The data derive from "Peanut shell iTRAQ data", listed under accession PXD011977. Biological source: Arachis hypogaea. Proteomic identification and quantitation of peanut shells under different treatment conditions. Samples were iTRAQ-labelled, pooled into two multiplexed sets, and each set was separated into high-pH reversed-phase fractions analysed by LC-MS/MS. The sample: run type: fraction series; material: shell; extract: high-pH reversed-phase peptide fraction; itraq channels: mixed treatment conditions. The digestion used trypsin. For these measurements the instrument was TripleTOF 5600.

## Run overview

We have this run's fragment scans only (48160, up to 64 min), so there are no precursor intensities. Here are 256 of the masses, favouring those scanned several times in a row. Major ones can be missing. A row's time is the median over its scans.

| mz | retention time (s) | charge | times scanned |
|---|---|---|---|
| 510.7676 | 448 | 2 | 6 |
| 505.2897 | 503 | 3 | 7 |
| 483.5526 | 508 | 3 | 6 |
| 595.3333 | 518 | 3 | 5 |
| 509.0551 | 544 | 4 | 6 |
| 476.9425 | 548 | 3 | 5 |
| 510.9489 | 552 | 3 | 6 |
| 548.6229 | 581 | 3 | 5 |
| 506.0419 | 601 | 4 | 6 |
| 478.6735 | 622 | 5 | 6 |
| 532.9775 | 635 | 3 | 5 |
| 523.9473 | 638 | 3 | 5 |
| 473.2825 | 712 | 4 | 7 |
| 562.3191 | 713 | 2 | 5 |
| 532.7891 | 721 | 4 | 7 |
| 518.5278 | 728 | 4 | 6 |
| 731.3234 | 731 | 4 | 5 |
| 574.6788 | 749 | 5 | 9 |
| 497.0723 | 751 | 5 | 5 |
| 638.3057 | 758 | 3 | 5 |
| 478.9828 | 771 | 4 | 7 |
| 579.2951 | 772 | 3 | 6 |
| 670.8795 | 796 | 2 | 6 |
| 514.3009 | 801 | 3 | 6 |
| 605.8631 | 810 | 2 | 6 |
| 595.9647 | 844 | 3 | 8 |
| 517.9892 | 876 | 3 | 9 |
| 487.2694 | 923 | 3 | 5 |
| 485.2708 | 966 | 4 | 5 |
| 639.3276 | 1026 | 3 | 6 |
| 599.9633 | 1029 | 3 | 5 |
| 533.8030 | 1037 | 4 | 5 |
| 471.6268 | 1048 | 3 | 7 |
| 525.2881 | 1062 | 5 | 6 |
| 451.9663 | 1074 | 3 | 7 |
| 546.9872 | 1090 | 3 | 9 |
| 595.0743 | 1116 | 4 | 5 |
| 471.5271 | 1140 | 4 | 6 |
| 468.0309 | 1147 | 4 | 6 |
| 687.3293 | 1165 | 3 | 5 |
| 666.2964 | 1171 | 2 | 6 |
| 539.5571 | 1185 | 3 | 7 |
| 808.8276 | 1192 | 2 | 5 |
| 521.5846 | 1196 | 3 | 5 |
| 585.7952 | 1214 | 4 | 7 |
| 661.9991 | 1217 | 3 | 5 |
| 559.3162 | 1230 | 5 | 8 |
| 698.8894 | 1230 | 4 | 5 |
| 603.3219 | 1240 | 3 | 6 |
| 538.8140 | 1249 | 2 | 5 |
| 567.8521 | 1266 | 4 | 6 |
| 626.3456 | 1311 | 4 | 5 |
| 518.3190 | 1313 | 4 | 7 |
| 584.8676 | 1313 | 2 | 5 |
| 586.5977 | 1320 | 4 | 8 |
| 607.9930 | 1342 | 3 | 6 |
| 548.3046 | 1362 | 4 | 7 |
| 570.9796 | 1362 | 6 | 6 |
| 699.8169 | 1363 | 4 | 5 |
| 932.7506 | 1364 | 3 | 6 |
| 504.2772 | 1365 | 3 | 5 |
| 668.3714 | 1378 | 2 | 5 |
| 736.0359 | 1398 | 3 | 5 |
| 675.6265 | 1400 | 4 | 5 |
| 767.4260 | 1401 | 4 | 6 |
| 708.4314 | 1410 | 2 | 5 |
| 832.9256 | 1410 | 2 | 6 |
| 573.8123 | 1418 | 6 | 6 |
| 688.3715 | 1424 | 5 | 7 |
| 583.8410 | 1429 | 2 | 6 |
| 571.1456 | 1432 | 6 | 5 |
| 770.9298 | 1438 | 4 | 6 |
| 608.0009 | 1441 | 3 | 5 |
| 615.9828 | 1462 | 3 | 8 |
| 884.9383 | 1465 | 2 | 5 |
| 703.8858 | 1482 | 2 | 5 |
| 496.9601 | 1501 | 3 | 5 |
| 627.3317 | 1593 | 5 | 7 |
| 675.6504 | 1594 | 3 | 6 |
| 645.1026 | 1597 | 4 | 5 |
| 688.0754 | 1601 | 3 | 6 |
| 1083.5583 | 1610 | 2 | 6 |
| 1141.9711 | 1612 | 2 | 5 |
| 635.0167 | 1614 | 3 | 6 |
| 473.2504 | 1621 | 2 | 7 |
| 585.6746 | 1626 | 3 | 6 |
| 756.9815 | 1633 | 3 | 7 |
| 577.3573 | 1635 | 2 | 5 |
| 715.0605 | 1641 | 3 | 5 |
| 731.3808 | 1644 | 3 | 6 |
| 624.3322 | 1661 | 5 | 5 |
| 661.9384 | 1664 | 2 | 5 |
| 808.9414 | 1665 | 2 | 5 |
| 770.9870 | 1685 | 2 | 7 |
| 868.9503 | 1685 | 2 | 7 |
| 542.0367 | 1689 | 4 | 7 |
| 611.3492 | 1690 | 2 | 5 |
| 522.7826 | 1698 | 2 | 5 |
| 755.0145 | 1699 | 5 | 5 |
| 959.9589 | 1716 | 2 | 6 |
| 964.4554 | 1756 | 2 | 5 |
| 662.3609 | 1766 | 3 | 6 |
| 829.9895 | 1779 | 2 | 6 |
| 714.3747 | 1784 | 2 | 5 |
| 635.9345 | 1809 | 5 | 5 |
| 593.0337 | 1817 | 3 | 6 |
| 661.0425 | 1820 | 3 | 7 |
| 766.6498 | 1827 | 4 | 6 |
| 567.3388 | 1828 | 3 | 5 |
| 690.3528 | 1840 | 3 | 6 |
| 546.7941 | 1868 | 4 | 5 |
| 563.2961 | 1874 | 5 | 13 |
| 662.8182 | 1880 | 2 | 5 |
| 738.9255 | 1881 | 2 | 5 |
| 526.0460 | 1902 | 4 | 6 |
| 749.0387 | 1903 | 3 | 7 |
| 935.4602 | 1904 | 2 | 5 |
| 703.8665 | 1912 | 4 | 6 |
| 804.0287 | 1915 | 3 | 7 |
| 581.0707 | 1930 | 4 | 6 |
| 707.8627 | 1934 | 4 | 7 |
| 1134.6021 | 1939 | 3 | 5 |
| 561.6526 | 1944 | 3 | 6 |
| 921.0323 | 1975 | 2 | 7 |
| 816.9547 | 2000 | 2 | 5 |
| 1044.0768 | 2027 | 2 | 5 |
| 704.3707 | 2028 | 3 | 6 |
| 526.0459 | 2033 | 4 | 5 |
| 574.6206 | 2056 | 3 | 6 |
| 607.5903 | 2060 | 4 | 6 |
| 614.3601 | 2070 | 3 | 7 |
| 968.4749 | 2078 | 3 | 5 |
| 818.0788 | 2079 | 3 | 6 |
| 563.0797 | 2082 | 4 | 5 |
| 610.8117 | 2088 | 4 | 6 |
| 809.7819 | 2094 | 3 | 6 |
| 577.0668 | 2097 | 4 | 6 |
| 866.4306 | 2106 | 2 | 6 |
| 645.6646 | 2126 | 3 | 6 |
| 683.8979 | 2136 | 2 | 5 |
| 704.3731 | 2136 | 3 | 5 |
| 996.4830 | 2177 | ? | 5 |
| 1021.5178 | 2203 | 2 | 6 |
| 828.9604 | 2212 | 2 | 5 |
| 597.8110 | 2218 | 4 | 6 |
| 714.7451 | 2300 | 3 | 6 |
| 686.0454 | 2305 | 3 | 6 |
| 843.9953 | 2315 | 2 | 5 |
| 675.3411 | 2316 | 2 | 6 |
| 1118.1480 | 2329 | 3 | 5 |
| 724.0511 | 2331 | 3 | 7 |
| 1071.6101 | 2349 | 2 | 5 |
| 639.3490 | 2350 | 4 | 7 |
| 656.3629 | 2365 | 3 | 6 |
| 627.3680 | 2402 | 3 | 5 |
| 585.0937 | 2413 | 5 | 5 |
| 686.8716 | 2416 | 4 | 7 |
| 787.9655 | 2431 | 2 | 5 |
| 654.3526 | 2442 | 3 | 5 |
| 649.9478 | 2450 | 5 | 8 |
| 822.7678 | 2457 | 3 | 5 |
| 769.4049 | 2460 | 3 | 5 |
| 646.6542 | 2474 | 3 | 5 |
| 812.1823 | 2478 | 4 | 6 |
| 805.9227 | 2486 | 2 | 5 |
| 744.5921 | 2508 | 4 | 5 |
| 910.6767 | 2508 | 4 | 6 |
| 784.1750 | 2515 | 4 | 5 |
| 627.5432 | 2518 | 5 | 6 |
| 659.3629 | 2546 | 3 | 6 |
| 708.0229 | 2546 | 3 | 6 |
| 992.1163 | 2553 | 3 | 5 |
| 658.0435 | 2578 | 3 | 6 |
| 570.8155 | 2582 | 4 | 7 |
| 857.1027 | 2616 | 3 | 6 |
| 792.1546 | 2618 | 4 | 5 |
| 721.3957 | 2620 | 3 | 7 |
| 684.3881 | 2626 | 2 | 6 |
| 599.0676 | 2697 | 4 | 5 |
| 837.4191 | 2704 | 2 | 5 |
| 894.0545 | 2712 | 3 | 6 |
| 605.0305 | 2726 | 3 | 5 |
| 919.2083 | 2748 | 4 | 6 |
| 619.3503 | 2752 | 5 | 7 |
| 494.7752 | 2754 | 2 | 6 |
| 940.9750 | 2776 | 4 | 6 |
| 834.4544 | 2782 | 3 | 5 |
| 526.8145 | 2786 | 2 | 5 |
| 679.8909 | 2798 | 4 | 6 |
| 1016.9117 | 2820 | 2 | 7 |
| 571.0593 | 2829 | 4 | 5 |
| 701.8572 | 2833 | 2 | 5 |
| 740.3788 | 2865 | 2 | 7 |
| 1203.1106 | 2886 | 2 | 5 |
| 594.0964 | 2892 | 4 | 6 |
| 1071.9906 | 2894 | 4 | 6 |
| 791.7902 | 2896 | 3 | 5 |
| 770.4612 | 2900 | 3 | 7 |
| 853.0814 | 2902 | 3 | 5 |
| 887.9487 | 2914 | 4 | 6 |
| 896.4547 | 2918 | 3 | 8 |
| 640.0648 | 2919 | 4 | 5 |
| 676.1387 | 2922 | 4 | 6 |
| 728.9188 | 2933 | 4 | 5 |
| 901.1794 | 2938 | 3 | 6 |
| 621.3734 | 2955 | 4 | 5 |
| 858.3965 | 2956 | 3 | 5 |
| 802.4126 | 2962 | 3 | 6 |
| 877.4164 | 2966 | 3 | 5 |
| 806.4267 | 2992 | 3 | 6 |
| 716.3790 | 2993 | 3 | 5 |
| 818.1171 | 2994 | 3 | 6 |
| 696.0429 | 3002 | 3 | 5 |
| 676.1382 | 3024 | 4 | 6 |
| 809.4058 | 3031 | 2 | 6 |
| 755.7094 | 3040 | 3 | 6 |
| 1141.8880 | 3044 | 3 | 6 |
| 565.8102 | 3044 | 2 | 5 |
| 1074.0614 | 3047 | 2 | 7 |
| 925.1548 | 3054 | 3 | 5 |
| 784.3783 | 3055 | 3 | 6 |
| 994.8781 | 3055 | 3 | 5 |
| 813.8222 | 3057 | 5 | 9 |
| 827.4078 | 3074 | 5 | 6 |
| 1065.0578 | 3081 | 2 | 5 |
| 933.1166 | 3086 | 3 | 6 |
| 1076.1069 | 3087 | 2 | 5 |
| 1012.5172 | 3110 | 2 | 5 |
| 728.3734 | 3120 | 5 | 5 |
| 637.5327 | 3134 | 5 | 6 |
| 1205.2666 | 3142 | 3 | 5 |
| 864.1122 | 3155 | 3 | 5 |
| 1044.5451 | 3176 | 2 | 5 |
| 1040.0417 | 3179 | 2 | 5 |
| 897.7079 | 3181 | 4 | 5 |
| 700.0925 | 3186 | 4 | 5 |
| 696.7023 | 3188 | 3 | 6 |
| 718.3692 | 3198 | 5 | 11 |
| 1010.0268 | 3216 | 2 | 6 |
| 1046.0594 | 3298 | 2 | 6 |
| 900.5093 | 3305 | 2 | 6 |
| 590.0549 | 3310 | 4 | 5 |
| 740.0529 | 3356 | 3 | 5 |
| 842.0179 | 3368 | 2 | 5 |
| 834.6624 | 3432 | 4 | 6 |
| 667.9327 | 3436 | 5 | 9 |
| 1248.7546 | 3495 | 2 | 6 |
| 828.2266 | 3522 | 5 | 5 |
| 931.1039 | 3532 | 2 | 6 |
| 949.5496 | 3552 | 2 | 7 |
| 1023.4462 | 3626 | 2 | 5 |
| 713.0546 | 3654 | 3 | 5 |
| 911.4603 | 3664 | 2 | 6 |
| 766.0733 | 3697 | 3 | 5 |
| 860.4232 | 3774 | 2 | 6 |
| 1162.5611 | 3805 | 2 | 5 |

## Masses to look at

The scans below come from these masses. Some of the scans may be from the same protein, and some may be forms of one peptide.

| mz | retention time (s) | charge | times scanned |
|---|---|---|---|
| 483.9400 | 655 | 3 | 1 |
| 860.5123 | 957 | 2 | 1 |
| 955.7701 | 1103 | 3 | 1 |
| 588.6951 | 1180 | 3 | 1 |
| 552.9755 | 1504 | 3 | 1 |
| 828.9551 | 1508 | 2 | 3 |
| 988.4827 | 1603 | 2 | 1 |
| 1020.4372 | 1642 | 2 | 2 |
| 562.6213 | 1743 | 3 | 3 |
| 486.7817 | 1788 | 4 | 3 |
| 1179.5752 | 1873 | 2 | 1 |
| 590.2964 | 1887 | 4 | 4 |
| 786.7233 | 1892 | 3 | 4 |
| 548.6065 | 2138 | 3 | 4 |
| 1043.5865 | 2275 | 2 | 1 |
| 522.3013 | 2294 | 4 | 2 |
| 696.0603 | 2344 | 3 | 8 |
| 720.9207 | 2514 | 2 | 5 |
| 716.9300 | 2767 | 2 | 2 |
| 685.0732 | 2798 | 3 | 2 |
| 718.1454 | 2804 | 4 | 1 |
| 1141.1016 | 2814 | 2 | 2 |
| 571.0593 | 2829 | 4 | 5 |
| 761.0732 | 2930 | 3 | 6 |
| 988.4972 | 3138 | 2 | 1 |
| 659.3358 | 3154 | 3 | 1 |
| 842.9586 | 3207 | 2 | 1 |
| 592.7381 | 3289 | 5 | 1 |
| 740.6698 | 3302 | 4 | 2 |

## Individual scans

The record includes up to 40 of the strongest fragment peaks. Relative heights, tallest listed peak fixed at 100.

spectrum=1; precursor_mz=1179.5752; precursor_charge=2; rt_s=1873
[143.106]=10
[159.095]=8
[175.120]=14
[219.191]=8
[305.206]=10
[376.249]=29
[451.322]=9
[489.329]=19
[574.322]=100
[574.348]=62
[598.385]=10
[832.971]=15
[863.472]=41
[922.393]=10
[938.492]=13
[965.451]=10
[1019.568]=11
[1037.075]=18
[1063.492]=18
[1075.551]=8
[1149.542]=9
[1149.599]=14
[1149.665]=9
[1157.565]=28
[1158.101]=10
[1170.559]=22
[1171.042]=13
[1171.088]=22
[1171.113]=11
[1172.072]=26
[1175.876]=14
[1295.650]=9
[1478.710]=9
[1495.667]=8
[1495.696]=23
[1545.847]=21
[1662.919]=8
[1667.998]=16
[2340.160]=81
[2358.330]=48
Matched peaks:
- 175.120: y1 +R
- 574.322: y5
- 1063.492: y9
- 1495.696: y12 +RFE
- 376.249: b1 +[+304.2054]-A
- 489.329: b2 +I
- 863.472: b6
- 1019.568: b7 +R
- 1149.599: b8-17
Match: [+304.2054]-AITSADRFEMWGDGLQTR, probability 90%
From: NAD-dependent epimerase/dehydratase domain-containing protein (Ahy_A06g027525, A0A445CNY6)

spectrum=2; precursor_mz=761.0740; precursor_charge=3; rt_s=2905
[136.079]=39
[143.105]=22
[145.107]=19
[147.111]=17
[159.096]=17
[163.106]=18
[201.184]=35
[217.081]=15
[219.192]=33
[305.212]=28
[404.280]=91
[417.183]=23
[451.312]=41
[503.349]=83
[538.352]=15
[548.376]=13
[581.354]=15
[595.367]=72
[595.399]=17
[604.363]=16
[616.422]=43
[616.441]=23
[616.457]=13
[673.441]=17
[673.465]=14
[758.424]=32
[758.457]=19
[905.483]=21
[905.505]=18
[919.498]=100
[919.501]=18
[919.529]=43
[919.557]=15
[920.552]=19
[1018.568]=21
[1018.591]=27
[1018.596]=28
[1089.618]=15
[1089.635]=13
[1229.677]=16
Matched peaks:
- 451.312: y1 +K[+304.2054]
- 538.352: y2 +S
- 595.367: y3 +G
- 758.424: y4 +Y
- 905.505: y5 +F
- 404.280: b1 +[+304.2054]-V
- 503.349: b2 +V
- 616.441: b3 +I
- 673.465: b4 +G
- 919.529: b6 +MD
- 1018.591: b7 +V
- 1089.635: b8 +A
- 1229.677: b10-18
- 217.081: SE internal
- 417.183: IGMD internal
- 136.079: imm. Y
- 305.212: tag ion
Match: [+304.2054]-VVIGMDVAASEFYGSK[+304.2054], probability 99%
From: phosphopyruvate hydratase (Ahy_B05g074162, A0A444YY24)

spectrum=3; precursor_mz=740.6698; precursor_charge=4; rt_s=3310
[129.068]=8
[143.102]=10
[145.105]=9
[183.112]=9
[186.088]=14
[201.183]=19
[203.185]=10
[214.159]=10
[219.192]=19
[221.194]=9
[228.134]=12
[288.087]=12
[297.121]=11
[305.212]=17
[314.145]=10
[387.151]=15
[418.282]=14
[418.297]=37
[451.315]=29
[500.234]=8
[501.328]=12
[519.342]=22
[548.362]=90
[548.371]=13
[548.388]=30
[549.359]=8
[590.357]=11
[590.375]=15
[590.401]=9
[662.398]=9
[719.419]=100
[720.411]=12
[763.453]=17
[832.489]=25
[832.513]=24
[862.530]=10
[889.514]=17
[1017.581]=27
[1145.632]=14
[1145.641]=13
Matched peaks:
- 451.315: y1 +K[+304.2054]
- 548.371: y2 +P
- 662.398: y3 +N
- 763.453: y4 +T
- 862.530: y5 +V
- 418.297: b1 +[+304.2054]-L
- 519.342: b2 +T
- 590.375: b3 +A
- 719.419: b4 +E
- 832.513: b5 +I
- 889.514: b6 +G
- 1017.581: b7 +Q
- 1145.641: b8 +Q
- 501.328: b2-18
- 186.088: GQ internal
- 228.134: QV internal
- 314.145: GQQ internal
- 387.151: VGDD internal
- 305.212: tag ion
Match: [+304.2054]-LTAEIGQQVQIVGDDLLVTNPK[+304.2054], probability 99%
From: phosphopyruvate hydratase (Ahy_B05g074162, A0A444YY24)

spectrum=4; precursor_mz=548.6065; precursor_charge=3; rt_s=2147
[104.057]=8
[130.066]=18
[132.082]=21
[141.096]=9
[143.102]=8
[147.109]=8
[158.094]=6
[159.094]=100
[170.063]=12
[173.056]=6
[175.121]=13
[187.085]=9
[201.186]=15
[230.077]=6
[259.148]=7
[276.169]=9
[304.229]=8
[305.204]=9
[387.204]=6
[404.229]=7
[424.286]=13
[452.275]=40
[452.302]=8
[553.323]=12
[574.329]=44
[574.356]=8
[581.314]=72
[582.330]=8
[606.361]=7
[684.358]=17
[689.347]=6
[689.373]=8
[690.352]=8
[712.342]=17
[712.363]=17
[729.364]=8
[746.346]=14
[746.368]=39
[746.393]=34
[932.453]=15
Matched peaks:
- 175.121: y1 +R
- 276.169: y2 +T
- 404.229: y3 +Q
- 574.329: y5 +GL
- 689.347: y6 +D
- 746.368: y7 +G
- 932.453: y8 +W
- 452.275: b1 +[+304.2054]-F
- 581.314: b2 +E
- 712.363: b3 +M
- 158.094: y1-17
- 387.204: y3-17
- 729.364: y7-17
- 424.286: a1
- 553.323: a2
- 684.358: a3
- 173.056: GD internal
- 230.077: GDG internal
- 159.094: imm. W
Match: [+304.2054]-FEMWGDGLQTR, probability 99%
From: NAD-dependent epimerase/dehydratase domain-containing protein (Ahy_A06g027525, A0A445CNY6)

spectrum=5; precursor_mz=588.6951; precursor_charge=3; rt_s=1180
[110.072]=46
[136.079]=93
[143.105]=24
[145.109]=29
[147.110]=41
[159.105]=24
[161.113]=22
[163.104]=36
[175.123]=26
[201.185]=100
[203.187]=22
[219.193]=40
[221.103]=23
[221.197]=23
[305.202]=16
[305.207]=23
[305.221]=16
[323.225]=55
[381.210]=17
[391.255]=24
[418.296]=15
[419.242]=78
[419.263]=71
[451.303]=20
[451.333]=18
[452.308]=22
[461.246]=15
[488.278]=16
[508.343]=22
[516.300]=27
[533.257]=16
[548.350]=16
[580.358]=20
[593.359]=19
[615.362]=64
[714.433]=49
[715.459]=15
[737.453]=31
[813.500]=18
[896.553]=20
Matched peaks:
- 508.343: y2 +GK[+304.2054]
- 737.453: y5 +GTA
- 419.263: b1 +[+304.2054]-N
- 516.300: b2 +P
- 714.433: b4 +VV
- 813.500: b5 +V
- 896.553: b6-18
- 391.255: a1
Match: [+304.2054]-NPVVVTIGTAGK[+304.2054], probability 98%
From: DEAD-box ATP-dependent RNA helicase 21 (Ahy_B01g056206, A0A445AYA8)

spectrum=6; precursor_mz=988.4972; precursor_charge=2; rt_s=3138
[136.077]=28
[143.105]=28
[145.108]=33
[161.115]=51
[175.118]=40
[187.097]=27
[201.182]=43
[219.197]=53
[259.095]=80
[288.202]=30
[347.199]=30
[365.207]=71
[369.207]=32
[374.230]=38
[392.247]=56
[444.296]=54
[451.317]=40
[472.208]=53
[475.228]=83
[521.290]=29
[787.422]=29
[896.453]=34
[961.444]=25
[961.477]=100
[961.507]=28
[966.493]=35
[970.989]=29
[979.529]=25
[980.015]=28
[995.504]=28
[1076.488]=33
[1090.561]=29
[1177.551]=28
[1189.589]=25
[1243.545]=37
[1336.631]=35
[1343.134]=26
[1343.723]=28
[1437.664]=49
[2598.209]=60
Matched peaks:
- 175.118: y1 +R
- 288.202: y2 +L
- 444.296: y4 +GV
- 961.477: y8
- 1076.488: y9 +D
- 1189.589: y10 +I
- 1336.631: y11 +F
- 392.247: b1 +[+304.2054]-S
- 787.422: b4 +FTF
Match: [+304.2054]-SFTFIDEC[+57.0215]VEGVLR, probability 99%
From: NAD-dependent epimerase/dehydratase domain-containing protein (Ahy_A06g027525, A0A445CNY6)

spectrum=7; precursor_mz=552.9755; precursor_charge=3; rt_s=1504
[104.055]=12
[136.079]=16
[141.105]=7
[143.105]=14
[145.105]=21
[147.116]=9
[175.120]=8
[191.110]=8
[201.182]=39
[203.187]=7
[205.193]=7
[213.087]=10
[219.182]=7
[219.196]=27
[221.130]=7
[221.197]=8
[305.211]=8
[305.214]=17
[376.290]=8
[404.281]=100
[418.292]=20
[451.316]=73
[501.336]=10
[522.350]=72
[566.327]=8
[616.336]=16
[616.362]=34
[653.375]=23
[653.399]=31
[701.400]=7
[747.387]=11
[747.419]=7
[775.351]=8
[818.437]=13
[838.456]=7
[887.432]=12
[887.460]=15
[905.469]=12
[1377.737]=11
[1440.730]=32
Matched peaks:
- 451.316: y1 +K[+304.2054]
- 522.350: y2 +A
- 653.399: y3 +M
- 404.281: b1 +[+304.2054]-V
- 501.336: b2 +P
- 616.362: b3 +D
- 747.387: b4 +M
- 818.437: b5 +A
- 905.469: b6 +S
- 887.460: b6-18
- 376.290: a1
- 213.087: PD internal
- 104.055: imm. M
- 305.211: tag ion
Match: [+304.2054]-VPDMASVMAK[+304.2054], probability 99%
From: NAC-A/B domain-containing protein (Ahy_B10g103956, A0A444X4F5)

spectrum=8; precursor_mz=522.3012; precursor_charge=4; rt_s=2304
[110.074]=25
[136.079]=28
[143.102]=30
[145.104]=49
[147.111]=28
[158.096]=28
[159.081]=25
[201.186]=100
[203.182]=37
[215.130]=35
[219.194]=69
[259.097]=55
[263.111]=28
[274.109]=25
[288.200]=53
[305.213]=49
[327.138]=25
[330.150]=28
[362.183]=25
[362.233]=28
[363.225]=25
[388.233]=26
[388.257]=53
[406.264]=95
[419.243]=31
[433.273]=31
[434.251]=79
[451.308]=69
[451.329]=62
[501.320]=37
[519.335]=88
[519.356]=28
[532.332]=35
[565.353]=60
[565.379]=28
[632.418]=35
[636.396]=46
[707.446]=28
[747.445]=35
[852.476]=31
Matched peaks:
- 451.308: y1 +K[+304.2054]
- 565.353: y2 +N
- 636.396: y3 +A
- 406.264: b1 +[+304.2054]-T
- 519.335: b2 +I
- 632.418: b3 +L
- 747.445: b4 +D
- 501.320: b2-18
Match: [+304.2054]-TILDGTLVFDAANK[+304.2054], probability 99%
From: Uncharacterized protein (Ahy_B06g086102, A0A444YWP8)

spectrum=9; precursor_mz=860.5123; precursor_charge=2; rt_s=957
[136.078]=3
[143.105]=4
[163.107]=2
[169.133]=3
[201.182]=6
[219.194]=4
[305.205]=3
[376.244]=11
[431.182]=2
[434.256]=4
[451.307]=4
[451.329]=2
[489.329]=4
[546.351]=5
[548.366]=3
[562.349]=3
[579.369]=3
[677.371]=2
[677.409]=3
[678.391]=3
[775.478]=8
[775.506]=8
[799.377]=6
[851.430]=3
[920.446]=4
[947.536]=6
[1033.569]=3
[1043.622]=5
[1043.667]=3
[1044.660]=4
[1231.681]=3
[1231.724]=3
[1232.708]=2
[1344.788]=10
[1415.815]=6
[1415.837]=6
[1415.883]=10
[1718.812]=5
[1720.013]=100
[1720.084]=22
Matched peaks:
- 451.307: y1 +K[+304.2054]
- 548.366: y2 +P
- 1043.667: y6
- 1231.724: y8 +GM
- 1344.788: y9 +L
- 376.244: b1 +[+304.2054]-A
- 489.329: b2 +L
- 546.351: b3 +G
- 677.409: b4 +M
Match: [+304.2054]-ALGMPLERPK[+304.2054], probability 80% or [+304.2054]-ALGMPLREPK[+304.2054], probability 10%
From: Citrate synthase (Ahy_B08g090967, A0A444Y174), if the peptide is right

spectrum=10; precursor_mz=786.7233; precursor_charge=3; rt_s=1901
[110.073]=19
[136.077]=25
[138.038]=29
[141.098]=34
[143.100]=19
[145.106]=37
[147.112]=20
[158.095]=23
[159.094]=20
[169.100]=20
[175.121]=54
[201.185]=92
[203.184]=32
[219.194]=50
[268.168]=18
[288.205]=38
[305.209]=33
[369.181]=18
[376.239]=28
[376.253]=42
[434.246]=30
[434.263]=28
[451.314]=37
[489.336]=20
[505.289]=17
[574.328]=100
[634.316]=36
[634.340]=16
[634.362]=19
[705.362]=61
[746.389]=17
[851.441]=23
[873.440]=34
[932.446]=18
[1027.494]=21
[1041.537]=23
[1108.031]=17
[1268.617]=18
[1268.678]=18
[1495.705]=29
Same neutral mass as scan 1, in a different charge state and at about the same time. The peaks in common include scan 1's b1, b2, y1, y5 and y12.
Matched peaks:
- 175.121: y1 +R
- 574.328: y5
- 746.389: y7 +GD
- 932.446: y8 +W
- 1495.705: y12
- 376.253: b1 +[+304.2054]-A
- 489.336: b2 +I
- 158.095: y1-17
- 705.362: b10-17^2
- 159.094: imm. W
Match: [+304.2054]-AITSADRFEMWGDGLQTR, probability 90%
From: NAD-dependent epimerase/dehydratase domain-containing protein (Ahy_A06g027525, A0A445CNY6)

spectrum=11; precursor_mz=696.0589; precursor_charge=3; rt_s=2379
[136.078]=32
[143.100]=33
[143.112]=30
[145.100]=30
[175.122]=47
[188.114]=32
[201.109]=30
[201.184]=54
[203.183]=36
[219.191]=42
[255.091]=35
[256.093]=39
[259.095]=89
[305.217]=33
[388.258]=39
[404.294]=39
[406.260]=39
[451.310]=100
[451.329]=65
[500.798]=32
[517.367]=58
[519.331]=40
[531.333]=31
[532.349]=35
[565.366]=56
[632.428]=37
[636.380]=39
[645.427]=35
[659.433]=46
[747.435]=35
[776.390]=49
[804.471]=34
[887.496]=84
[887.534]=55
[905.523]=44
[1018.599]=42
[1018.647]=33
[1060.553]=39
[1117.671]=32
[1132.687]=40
Same neutral mass as scan 8, at another charge. The peaks in common include scan 8's b1, b3, y1 and y2.
Matched peaks:
- 451.310: y1 +K[+304.2054]
- 565.366: y2 +N
- 406.260: b1 +[+304.2054]-T
- 632.428: b3 +IL
- 804.471: b5 +DG
- 905.523: b6 +T
- 1018.599: b7 +L
- 1117.671: b8 +V
- 887.496: b6-18
Match: [+304.2054]-TILDGTLVFDAANK[+304.2054], probability 99%
From: Uncharacterized protein (Ahy_B06g086102, A0A444YWP8)

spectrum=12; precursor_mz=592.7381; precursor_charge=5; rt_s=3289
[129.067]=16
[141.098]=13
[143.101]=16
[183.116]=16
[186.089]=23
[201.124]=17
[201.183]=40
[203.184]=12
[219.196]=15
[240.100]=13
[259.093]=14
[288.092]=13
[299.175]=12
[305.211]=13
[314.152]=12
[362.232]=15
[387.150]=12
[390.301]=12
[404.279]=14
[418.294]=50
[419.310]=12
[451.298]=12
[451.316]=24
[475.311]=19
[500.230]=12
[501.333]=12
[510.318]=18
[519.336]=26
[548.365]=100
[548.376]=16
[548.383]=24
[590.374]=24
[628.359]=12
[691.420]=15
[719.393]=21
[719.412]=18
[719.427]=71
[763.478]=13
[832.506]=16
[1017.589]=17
The same neutral mass as scan 3, at another charge and at about the same time. Recurring here: that scan's b1, b2, b3, b4, b5, b7, y1 and y2.
Matched peaks:
- 451.316: y1 +K[+304.2054]
- 548.376: y2 +P
- 418.294: b1 +[+304.2054]-L
- 519.336: b2 +T
- 590.374: b3 +A
- 719.427: b4 +E
- 832.506: b5 +I
- 1017.589: b7 +GQ
- 501.333: b2-18
- 390.301: a1
- 387.150: VGDD internal
- 305.211: tag ion
Match: [+304.2054]-LTAEIGQQVQIVGDDLLVTNPK[+304.2054], probability 90%
From: phosphopyruvate hydratase (Ahy_B05g074162, A0A444YY24)

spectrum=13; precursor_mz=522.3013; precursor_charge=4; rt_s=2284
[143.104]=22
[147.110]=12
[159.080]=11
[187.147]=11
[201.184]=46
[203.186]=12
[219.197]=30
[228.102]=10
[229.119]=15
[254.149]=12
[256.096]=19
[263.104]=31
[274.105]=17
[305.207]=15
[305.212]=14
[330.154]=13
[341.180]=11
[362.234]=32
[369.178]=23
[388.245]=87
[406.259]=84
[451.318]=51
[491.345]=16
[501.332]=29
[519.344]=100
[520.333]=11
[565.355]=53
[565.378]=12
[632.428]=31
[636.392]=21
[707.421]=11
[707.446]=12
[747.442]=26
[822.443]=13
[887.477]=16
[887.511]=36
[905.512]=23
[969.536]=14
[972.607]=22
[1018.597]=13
The same precursor as scan 8 and at about the same time. Shared peaks include scan 8's b1, b2, b3, b4, y1, y2 and y3.
Matched peaks:
- 451.318: y1 +K[+304.2054]
- 565.355: y2 +N
- 636.392: y3 +A
- 707.446: y4 +A
- 969.536: y6 +FD
- 406.259: b1 +[+304.2054]-T
- 519.344: b2 +I
- 632.428: b3 +L
- 747.442: b4 +D
- 905.512: b6 +GT
- 1018.597: b7 +L
- 501.332: b2-18
- 887.511: b6-18
- 491.345: a2
- 229.119: LD internal
- 263.104: FD internal
- 305.212: tag ion
Match: [+304.2054]-TILDGTLVFDAANK[+304.2054], probability 99%
From: Uncharacterized protein (Ahy_B06g086102, A0A444YWP8)

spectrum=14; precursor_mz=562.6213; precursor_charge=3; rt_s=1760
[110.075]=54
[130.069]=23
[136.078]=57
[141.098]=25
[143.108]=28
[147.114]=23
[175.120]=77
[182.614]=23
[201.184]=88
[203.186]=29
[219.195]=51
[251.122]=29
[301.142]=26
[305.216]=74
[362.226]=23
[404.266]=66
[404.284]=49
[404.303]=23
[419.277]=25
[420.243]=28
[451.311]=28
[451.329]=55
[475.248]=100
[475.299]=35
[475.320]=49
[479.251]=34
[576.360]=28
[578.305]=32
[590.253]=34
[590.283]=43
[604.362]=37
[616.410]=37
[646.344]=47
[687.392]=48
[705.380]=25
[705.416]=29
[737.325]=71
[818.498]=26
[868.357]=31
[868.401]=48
Matched peaks:
- 175.120: y1 +R
- 475.248: y3 +YH
- 590.283: y4 +D
- 404.284: b1 +[+304.2054]-V
- 475.320: b2 +A
- 604.362: b3 +E
- 705.416: b4 +T
- 818.498: b5 +L
- 687.392: b4-18
- 576.360: a3
- 110.075: imm. H
- 136.078: imm. Y
- 305.216: tag ion
Match: [+304.2054]-VAETLMFDYHR, probability 99%
From: UDP-glucuronate decarboxylase (Ahy_B03g068404, A0A445A9Z7)

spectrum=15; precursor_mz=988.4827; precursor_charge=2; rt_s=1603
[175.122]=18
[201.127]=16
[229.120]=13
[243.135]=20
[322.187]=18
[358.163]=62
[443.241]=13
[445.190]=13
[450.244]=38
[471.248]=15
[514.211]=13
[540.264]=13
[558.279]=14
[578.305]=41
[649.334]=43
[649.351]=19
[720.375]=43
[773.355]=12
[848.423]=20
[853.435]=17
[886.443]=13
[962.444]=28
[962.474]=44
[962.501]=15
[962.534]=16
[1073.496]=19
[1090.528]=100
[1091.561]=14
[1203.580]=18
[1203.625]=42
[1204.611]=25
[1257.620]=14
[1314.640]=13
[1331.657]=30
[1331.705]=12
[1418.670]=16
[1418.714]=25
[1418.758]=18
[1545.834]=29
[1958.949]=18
Matched peaks:
- 175.122: y1 +R
- 322.187: y2 +F
- 450.244: y3 +Q
- 578.305: y4 +Q
- 649.334: y5 +A
- 720.375: y6 +A
- 848.423: y7 +Q
- 962.474: y8 +N
- 1090.528: y9 +Q
- 1203.625: y10 +L
- 1331.705: y11 +Q
- 1418.714: y12 +S
- 243.135: b2 +IE
- 358.163: b3 +D
- 471.248: b4 +L
- 558.279: b5 +S
- 773.355: b7 +SQ
- 886.443: b8 +L
- 1073.496: y9-17
- 1314.640: y11-17
- 540.264: b5-18
- 229.120: DL internal
- 445.190: EDLS internal
Match: IEDLSSQLQNQAAQQFR, probability 99%
From: NAC-A/B domain-containing protein (Ahy_B10g103956, A0A444X4F5)

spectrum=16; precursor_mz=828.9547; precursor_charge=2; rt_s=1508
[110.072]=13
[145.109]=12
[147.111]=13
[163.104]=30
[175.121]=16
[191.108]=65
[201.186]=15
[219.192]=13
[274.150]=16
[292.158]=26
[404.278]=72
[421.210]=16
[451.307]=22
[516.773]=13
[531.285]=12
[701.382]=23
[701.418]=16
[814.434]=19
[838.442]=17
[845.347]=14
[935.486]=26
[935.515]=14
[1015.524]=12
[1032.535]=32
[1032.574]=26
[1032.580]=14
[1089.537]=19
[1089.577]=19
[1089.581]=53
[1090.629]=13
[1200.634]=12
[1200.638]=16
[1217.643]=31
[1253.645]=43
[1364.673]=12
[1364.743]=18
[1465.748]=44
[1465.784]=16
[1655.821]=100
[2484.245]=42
Matched peaks:
- 1253.645: y9
- 404.278: b1 +[+304.2054]-V
Match: [+304.2054]-VPDMASVMAK[+304.2054], probability 60%
From: NAC-A/B domain-containing protein (Ahy_B10g103956, A0A444X4F5), if the peptide is right

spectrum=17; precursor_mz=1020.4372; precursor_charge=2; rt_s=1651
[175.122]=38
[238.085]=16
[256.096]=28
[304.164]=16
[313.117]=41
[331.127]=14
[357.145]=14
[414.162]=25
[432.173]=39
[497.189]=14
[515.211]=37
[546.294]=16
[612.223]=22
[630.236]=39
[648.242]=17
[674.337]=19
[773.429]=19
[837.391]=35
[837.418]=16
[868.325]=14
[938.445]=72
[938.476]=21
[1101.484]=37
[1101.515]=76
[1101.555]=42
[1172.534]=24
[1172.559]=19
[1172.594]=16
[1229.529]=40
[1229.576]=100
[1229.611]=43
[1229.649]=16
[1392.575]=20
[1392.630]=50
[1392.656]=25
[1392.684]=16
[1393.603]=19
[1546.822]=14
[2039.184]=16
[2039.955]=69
Matched peaks:
- 175.122: y1 +R
- 304.164: y2 +E
- 546.294: y4 +EL
- 674.337: y5 +Q
- 837.418: y6 +Y
- 938.445: y7 +T
- 1101.515: y8 +Y
- 1172.559: y9 +A
- 1229.576: y10 +G
- 1392.656: y11 +Y
- 331.127: b4
- 432.173: b5 +T
- 648.242: b7 +TD
- 868.325: b9 +YG
- 256.096: b3-18
- 313.117: b4-18
- 414.162: b5-18
- 515.211: b6-18
- 630.236: b7-18
Match: [+42.0106]-GSSGTTDYGAYTYQELER, probability 99%
From: NAD-dependent epimerase/dehydratase domain-containing protein (Ahy_A06g027525, A0A445CNY6)

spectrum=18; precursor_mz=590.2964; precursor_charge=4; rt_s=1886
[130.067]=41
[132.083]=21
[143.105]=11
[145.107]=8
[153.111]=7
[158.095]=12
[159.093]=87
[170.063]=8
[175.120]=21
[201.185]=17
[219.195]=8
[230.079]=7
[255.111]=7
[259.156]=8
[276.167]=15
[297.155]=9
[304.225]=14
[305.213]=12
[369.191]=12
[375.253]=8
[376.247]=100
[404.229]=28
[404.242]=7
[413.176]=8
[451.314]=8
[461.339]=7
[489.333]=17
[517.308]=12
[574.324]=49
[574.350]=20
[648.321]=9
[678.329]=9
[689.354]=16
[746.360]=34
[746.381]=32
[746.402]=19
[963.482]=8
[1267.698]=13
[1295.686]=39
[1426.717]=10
The same neutral mass as scan 10, in a different charge state and at about the same time. Recurring here: that scan's b1, b2, y1, y5 and y7.
Matched peaks:
- 175.120: y1 +R
- 276.167: y2 +T
- 404.229: y3 +Q
- 517.308: y4 +L
- 259.156: y4^2
- 574.324: y5 +G
- 689.354: y6 +D
- 746.381: y7 +G
- 376.247: b1 +[+304.2054]-A
- 489.333: b2 +I
- 1295.686: b9
- 1426.717: b10 +M
- 158.095: y1-17
- 461.339: a2
- 1267.698: a9
- 230.079: GDG internal
- 159.093: imm. W
- 305.213: tag ion
Match: [+304.2054]-AITSADRFEMWGDGLQTR, probability 99%
From: NAD-dependent epimerase/dehydratase domain-containing protein (Ahy_A06g027525, A0A445CNY6)

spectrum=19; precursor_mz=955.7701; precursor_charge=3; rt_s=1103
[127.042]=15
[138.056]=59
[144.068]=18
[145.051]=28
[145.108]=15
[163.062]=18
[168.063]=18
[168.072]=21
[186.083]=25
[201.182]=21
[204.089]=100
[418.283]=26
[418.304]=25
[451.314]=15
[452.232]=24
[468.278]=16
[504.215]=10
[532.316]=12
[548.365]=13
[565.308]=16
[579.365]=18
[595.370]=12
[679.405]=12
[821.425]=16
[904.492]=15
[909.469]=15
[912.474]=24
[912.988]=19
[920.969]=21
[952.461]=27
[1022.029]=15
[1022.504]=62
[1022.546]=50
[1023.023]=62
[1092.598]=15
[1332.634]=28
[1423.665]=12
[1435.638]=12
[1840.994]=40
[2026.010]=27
Matched peaks: none made
Match: unassigned

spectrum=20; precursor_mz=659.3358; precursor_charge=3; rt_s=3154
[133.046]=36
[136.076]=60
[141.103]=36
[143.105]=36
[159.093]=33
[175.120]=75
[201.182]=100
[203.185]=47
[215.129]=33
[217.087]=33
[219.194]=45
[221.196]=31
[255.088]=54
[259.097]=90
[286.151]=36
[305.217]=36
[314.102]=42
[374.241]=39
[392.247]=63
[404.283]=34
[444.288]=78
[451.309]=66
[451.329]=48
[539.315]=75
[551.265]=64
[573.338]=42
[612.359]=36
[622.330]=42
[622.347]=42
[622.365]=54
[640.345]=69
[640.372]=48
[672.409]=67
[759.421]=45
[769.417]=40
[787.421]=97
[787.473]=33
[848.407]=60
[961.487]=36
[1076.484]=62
Same neutral mass as scan 6, at another charge and at about the same time. Recurring here: scan 6's b1, b4, y1, y4 and y8.
Matched peaks:
- 175.120: y1 +R
- 444.288: y4 +GVL
- 573.338: y5 +E
- 672.409: y6 +V
- 961.487: y8 +EC[+57.0215]
- 392.247: b1 +[+304.2054]-S
- 539.315: b2 +F
- 640.372: b3 +T
- 787.421: b4 +F
- 622.347: b3-18
- 769.417: b4-18
- 612.359: a3
- 305.217: tag ion
Match: [+304.2054]-SFTFIDEC[+57.0215]VEGVLR, probability 99%
From: NAD-dependent epimerase/dehydratase domain-containing protein (Ahy_A06g027525, A0A445CNY6)

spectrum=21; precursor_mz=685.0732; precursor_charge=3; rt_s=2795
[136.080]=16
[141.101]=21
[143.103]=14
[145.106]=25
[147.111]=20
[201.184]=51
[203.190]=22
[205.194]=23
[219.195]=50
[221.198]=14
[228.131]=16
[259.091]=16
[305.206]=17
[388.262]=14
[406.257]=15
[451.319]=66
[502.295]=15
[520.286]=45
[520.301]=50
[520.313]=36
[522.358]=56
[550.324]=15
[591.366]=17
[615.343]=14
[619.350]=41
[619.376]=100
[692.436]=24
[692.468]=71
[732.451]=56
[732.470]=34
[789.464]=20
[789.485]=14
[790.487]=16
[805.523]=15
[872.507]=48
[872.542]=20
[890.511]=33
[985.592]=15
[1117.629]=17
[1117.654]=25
Matched peaks:
- 451.319: y1 +K[+304.2054]
- 522.358: y2 +A
- 692.468: y4 +GL
- 406.257: b1 +[+304.2054]-T
- 520.301: b2 +N
- 619.376: b3 +V
- 732.451: b4 +I
- 789.485: b5 +G
- 890.511: b6 +T
- 1117.654: b8 +LN
- 502.295: b2-18
- 872.507: b6-18
- 985.592: b7-18
- 591.366: a3
Match: [+304.2054]-TNVIGTLNMLGLAK[+304.2054], probability 99%
From: UDP-glucuronate decarboxylase (Ahy_B03g068404, A0A445A9Z7)

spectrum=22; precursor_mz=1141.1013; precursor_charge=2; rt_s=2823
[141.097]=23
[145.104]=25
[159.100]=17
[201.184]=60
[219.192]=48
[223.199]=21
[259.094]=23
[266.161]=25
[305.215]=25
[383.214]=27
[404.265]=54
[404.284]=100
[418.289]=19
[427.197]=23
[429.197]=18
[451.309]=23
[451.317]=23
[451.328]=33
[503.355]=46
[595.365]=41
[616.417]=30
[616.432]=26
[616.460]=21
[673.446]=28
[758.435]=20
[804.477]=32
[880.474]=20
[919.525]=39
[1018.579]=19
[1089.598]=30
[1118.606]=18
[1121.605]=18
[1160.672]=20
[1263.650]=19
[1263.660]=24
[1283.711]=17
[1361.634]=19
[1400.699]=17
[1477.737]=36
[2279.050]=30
Same neutral mass as scan 2, at another charge. The peaks in common include scan 2's b1, b2, b3, b6, b7, y1, y3 and y4.
Matched peaks:
- 451.317: y1 +K[+304.2054]
- 595.365: y3 +GS
- 758.435: y4 +Y
- 1263.650: y9
- 1477.737: y11 +DV
- 404.284: b1 +[+304.2054]-V
- 503.355: b2 +V
- 616.432: b3 +I
- 673.446: b4 +G
- 919.525: b6 +MD
- 1018.579: b7 +V
- 1160.672: b9 +AA
- 305.215: tag ion
Match: [+304.2054]-VVIGMDVAASEFYGSK[+304.2054], probability 99%
From: phosphopyruvate hydratase (Ahy_B05g074162, A0A444YY24)

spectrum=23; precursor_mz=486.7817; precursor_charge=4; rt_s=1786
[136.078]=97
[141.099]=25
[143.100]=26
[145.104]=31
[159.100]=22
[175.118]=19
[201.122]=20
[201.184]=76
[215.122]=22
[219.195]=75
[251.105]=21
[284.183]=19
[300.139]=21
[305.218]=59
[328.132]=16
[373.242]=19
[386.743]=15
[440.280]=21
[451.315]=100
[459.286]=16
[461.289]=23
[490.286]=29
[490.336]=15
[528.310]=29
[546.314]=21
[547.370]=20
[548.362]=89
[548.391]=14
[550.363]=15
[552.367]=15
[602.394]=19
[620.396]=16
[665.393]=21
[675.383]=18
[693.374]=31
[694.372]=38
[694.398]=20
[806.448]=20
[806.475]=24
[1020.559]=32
Matched peaks:
- 451.315: y1 +K[+304.2054]
- 548.362: y2 +P
- 459.286: b2 +[+304.2054]-PG
- 546.314: b3 +S
- 693.374: b4 +F
- 806.475: b5 +I
- 1020.559: b7 +VD
- 528.310: b3-18
- 675.383: b4-18
- 136.078: imm. Y
Match: [+304.2054]-PGSFIVDYNVPK[+304.2054], probability 90%
From: Uncharacterized protein (Ahy_B06g086102, A0A444YWP8)

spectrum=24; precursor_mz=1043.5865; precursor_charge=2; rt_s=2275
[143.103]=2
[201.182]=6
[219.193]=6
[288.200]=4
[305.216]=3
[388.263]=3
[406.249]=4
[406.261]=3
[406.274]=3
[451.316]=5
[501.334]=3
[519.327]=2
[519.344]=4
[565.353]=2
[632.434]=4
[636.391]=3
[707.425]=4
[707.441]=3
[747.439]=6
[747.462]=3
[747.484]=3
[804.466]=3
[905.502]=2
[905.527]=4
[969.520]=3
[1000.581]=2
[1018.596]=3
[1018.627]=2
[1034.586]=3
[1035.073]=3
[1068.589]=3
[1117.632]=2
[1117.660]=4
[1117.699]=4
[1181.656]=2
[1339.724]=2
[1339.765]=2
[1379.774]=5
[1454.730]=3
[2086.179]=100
The same neutral mass as scan 11, in a different charge state, but 2 min earlier. Recurring here: scan 11's b1, b3, b5, b6, b7, b8, y1 and y2.
Matched peaks:
- 451.316: y1 +K[+304.2054]
- 565.353: y2 +N
- 636.391: y3 +A
- 707.441: y4 +A
- 969.520: y6 +FD
- 1068.589: y7 +V
- 1339.765: y10 +GTL
- 406.261: b1 +[+304.2054]-T
- 519.344: b2 +I
- 632.434: b3 +L
- 747.462: b4 +D
- 804.466: b5 +G
- 905.527: b6 +T
- 1018.596: b7 +L
- 1117.660: b8 +V
- 1379.774: b10 +FD
- 501.334: b2-18
- 1000.581: b7-18
- 1034.586: p-18^2
- 1035.073: p-17^2
Match: [+304.2054]-TILDGTLVFDAANK[+304.2054], probability 99%
From: Uncharacterized protein (Ahy_B06g086102, A0A444YWP8)

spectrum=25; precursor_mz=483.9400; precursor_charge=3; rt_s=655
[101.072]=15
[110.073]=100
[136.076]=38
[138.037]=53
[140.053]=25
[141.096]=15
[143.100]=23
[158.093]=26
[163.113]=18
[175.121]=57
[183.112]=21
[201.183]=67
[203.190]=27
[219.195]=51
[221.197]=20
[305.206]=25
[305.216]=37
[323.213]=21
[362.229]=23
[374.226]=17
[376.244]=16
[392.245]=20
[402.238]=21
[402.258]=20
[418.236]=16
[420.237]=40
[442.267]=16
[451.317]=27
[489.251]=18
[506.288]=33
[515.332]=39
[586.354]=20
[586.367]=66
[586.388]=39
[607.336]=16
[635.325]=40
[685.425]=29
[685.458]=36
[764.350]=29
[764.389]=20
Matched peaks:
- 175.121: y1 +R
- 402.238: y3 +QV
- 515.332: y4 +I
- 586.367: y5 +A
- 685.425: y6 +V
- 392.245: b1 +[+304.2054]-S
- 506.288: b2 +N
- 635.325: b3 +E
- 158.093: y1-17
- 607.336: a3
- 101.072: imm. Q
- 305.216: tag ion
Match: [+304.2054]-SNEEVAIQVR picked at isotope +1, probability 90%
From: Methyltransferase FkbM domain-containing protein (Ahy_A07g034548, A0A445CC56)

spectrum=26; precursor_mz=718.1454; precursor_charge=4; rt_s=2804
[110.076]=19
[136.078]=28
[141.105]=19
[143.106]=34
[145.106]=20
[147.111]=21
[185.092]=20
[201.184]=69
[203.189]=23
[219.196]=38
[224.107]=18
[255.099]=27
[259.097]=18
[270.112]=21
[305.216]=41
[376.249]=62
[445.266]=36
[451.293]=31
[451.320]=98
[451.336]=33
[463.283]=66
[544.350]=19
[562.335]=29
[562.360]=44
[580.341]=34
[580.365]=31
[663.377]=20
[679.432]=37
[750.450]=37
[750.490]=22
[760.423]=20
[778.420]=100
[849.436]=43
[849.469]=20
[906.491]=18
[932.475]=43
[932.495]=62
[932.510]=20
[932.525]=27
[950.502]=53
Matched peaks:
- 451.320: y1 +K[+304.2054]
- 580.365: y2 +E
- 679.432: y3 +V
- 376.249: b1 +[+304.2054]-A
- 463.283: b2 +S
- 562.360: b3 +V
- 778.420: b5 +TD
- 849.469: b6 +A
- 950.502: b7 +T
- 445.266: b2-18
- 544.350: b3-18
- 760.423: b5-18
- 932.495: b7-18
- 185.092: PS internal
- 305.216: tag ion
Match: [+304.2054]-ASVTDATFVNGPSLTGLALAVEK[+304.2054], probability 90%
From: Uncharacterized protein (Ahy_B06g086102, A0A444YWP8)

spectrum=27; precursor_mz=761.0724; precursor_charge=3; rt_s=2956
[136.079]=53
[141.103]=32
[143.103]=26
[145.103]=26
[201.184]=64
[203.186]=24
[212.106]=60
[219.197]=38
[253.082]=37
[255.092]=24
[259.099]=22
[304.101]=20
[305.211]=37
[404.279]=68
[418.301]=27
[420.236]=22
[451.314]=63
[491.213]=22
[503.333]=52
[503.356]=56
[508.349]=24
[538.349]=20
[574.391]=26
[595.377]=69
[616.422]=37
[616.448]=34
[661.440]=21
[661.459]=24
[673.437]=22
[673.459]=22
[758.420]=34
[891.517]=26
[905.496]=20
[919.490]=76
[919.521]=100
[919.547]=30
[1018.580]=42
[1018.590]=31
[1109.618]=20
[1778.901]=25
Same precursor as scan 2. Recurring here: scan 2's b4, b6, b7, y1, y2, y3, y4 and y5.
Matched peaks:
- 451.314: y1 +K[+304.2054]
- 538.349: y2 +S
- 595.377: y3 +G
- 758.420: y4 +Y
- 905.496: y5 +F
- 1778.901: y14
- 404.279: b1 +[+304.2054]-V
- 503.356: b2 +V
- 616.422: b3 +I
- 673.459: b4 +G
- 919.521: b6 +MD
- 1018.590: b7 +V
- 136.079: imm. Y
- 305.211: tag ion
Match: [+304.2054]-VVIGMDVAASEFYGSK[+304.2054], probability 99%
From: phosphopyruvate hydratase (Ahy_B05g074162, A0A444YY24)

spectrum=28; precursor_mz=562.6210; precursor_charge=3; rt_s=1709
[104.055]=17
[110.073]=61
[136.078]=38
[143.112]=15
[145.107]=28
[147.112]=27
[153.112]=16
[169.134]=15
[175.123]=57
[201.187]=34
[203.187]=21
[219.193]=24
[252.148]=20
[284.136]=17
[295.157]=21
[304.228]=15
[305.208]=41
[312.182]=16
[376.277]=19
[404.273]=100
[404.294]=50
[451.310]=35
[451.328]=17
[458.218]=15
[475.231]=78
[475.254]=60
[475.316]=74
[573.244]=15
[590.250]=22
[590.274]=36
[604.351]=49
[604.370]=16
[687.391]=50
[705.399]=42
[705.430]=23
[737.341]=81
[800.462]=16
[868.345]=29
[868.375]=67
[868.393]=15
Same precursor as scan 14. The peaks in common include that scan's b2, b3, b4, y1 and y4.
Matched peaks:
- 175.123: y1 +R
- 312.182: y2 +H
- 590.274: y4 +DY
- 737.341: y5 +F
- 868.375: y6 +M
- 475.316: b2 +[+304.2054]-VA
- 604.370: b3 +E
- 705.399: b4 +T
- 295.157: y2-17
- 458.218: y3-17
- 573.244: y4-17
- 687.391: b4-18
- 104.055: imm. M
- 110.073: imm. H
- 136.078: imm. Y
Match: [+304.2054]-VAETLMFDYHR, probability 99%
From: UDP-glucuronate decarboxylase (Ahy_B03g068404, A0A445A9Z7)

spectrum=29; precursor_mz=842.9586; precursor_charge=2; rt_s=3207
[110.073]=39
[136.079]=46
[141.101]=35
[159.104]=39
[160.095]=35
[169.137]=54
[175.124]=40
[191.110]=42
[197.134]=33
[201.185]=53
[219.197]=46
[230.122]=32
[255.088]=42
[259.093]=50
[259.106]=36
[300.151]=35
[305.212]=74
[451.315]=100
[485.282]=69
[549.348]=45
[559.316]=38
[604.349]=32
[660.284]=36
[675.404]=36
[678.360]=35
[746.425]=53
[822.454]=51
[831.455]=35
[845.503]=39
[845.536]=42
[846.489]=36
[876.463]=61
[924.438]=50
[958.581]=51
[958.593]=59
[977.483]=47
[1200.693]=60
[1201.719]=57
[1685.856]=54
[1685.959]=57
Matched peaks: none made
Match: not identified

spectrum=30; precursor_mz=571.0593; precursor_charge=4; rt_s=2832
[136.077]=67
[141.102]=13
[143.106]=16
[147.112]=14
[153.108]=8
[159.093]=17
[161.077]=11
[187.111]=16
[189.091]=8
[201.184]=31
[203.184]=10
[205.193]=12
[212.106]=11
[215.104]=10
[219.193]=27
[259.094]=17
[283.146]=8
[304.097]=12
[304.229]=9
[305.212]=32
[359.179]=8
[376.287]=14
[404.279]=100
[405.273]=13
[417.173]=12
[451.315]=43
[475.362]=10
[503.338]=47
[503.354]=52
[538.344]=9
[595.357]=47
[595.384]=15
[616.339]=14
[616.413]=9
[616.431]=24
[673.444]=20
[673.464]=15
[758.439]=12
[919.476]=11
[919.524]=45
Same neutral mass as scan 2, at another charge. Shared peaks include that scan's b1, b2, b3, b4, b6, y1, y2 and y4.
Matched peaks:
- 451.315: y1 +K[+304.2054]
- 538.344: y2 +S
- 758.439: y4 +YG
- 404.279: b1 +[+304.2054]-V
- 503.354: b2 +V
- 616.431: b3 +I
- 673.464: b4 +G
- 919.524: b6 +MD
- 376.287: a1
- 475.362: a2
- 215.104: DV internal
- 304.097: GMD internal
- 136.077: imm. Y
- 305.212: tag ion
Match: [+304.2054]-VVIGMDVAASEFYGSK[+304.2054], probability 99%
From: phosphopyruvate hydratase (Ahy_B05g074162, A0A444YY24)

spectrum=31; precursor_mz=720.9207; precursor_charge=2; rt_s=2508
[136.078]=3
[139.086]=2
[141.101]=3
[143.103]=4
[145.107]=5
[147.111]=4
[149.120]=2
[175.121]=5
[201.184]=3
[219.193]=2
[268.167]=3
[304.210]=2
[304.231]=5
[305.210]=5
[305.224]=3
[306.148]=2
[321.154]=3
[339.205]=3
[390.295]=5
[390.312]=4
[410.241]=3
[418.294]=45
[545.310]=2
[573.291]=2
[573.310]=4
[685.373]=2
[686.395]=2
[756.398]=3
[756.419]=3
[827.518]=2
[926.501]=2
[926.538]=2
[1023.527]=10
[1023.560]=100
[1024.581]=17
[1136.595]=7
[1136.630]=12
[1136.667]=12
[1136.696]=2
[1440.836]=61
Matched peaks:
- 175.121: y1 +R
- 685.373: y5
- 756.398: y6 +A
- 926.501: y8 +GI
- 1023.560: y9 +P
- 418.294: b1 +[+304.2054]-L
- 827.518: b6
- 321.154: y2-17
- 390.295: a1
- 1440.836: p
- 410.241: PGIAA internal
- 136.078: imm. Y
- 305.210: tag ion
Match: [+304.2054]-LPGIAAYIYR, probability 99%
From: Citrate synthase (Ahy_B08g090967, A0A444Y174)

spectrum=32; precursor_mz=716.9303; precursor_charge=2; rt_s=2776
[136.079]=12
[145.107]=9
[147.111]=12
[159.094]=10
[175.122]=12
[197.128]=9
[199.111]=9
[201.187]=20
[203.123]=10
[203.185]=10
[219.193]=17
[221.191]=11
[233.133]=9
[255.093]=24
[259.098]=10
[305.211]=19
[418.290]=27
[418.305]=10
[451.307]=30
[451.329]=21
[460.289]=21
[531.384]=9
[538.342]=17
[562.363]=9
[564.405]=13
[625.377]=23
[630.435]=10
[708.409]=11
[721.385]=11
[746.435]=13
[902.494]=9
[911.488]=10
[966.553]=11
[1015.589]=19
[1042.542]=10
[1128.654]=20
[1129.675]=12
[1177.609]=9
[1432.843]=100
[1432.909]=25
Matched peaks:
- 175.122: y1 +R
- 460.289: y4 +LTA
- 902.494: y8
- 1015.589: y9 +L
- 418.290: b1 +[+304.2054]-L
- 531.384: b2 +L
Match: [+304.2054]-LLVVEDLTAR, probability 90%
From: UPF0235 protein (Ahy_B09g099417, A0A444XTN0)

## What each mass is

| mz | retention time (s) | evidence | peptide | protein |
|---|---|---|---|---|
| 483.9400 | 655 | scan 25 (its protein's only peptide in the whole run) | [+304.2054]-SNEEVAIQVR picked at isotope +1 | Methyltransferase FkbM domain-containing protein (A0A445CC56) (rests on one peptide) |
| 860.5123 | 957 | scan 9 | [+304.2054]-ALGMPLERPK[+304.2054] (uncertain) | Citrate synthase (A0A444Y174), if the peptide is right |
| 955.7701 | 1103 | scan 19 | unknown | - |
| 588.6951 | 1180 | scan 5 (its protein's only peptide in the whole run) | [+304.2054]-NPVVVTIGTAGK[+304.2054] | DEAD-box ATP-dependent RNA helicase 21 (A0A445AYA8) (rests on one peptide) |
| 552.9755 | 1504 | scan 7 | [+304.2054]-VPDMASVMAK[+304.2054] | NAC-A/B domain-containing protein (A0A444X4F5) |
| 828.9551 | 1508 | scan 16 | [+304.2054]-VPDMASVMAK[+304.2054] (uncertain) | NAC-A/B domain-containing protein (A0A444X4F5), if the peptide is right |
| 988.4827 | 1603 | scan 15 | IEDLSSQLQNQAAQQFR | NAC-A/B domain-containing protein (A0A444X4F5) |
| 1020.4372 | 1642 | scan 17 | [+42.0106]-GSSGTTDYGAYTYQELER | NAD-dependent epimerase/dehydratase domain-containing protein (A0A445CNY6) |
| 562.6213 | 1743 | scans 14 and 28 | [+304.2054]-VAETLMFDYHR | UDP-glucuronate decarboxylase (A0A445A9Z7) |
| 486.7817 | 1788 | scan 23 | [+304.2054]-PGSFIVDYNVPK[+304.2054] | Uncharacterized protein (A0A444YWP8) |
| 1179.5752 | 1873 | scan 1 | [+304.2054]-AITSADRFEMWGDGLQTR | NAD-dependent epimerase/dehydratase domain-containing protein (A0A445CNY6) |
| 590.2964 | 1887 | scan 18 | [+304.2054]-AITSADRFEMWGDGLQTR | NAD-dependent epimerase/dehydratase domain-containing protein (A0A445CNY6) |
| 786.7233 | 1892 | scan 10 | [+304.2054]-AITSADRFEMWGDGLQTR | NAD-dependent epimerase/dehydratase domain-containing protein (A0A445CNY6) |
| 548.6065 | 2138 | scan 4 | [+304.2054]-FEMWGDGLQTR | NAD-dependent epimerase/dehydratase domain-containing protein (A0A445CNY6) |
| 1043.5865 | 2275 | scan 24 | [+304.2054]-TILDGTLVFDAANK[+304.2054] | Uncharacterized protein (A0A444YWP8) |
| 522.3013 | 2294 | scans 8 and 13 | [+304.2054]-TILDGTLVFDAANK[+304.2054] | Uncharacterized protein (A0A444YWP8) |
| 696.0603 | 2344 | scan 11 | [+304.2054]-TILDGTLVFDAANK[+304.2054] | Uncharacterized protein (A0A444YWP8) |
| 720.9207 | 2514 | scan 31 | [+304.2054]-LPGIAAYIYR | Citrate synthase (A0A444Y174) |
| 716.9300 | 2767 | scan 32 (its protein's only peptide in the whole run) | [+304.2054]-LLVVEDLTAR | UPF0235 protein (A0A444XTN0) (rests on one peptide) |
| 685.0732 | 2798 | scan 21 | [+304.2054]-TNVIGTLNMLGLAK[+304.2054] | UDP-glucuronate decarboxylase (A0A445A9Z7) |
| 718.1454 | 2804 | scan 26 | [+304.2054]-ASVTDATFVNGPSLTGLALAVEK[+304.2054] | Uncharacterized protein (A0A444YWP8) |
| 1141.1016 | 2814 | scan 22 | [+304.2054]-VVIGMDVAASEFYGSK[+304.2054] | phosphopyruvate hydratase (A0A444YY24) |
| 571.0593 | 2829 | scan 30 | [+304.2054]-VVIGMDVAASEFYGSK[+304.2054] | phosphopyruvate hydratase (A0A444YY24) |
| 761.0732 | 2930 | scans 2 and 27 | [+304.2054]-VVIGMDVAASEFYGSK[+304.2054] | phosphopyruvate hydratase (A0A444YY24) |
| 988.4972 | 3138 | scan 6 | [+304.2054]-SFTFIDEC[+57.0215]VEGVLR | NAD-dependent epimerase/dehydratase domain-containing protein (A0A445CNY6) |
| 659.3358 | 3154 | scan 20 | [+304.2054]-SFTFIDEC[+57.0215]VEGVLR | NAD-dependent epimerase/dehydratase domain-containing protein (A0A445CNY6) |
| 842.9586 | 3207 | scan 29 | unknown | - |
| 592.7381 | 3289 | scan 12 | [+304.2054]-LTAEIGQQVQIVGDDLLVTNPK[+304.2054] | phosphopyruvate hydratase (A0A444YY24) |
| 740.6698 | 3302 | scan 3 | [+304.2054]-LTAEIGQQVQIVGDDLLVTNPK[+304.2054] | phosphopyruvate hydratase (A0A444YY24) |

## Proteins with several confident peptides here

- Scans 1, 4, 6, 10, 17, 18 and 20: 4 peptides of NAD-dependent epimerase/dehydratase domain-containing protein (Ahy_A06g027525, A0A445CNY6). These scans cover residues 2-19 and 225-256 of its 376 residues.
- Scans 2, 3, 12, 22, 27 and 30: 2 peptides of phosphopyruvate hydratase (Ahy_B05g074162, A0A444YY24). These scans cover residues 245-260 and 315-336 of its 445 residues.
- Scans 7 and 15: 2 peptides of NAC-A/B domain-containing protein (Ahy_B10g103956, A0A444X4F5). These scans cover residues 138-164 of its 227 residues. Scan 16 may belong here too.
- Scans 8, 11, 13, 23, 24 and 26: 3 peptides of Uncharacterized protein (Ahy_B06g086102, A0A444YWP8). These scans cover residues 33-67 and 98-111 of its 214 residues.
- Scans 14, 21 and 28: 2 peptides of UDP-glucuronate decarboxylase (Ahy_B03g068404, A0A445A9Z7). These scans cover residues 881-894 and 940-950 of its 1457 residues.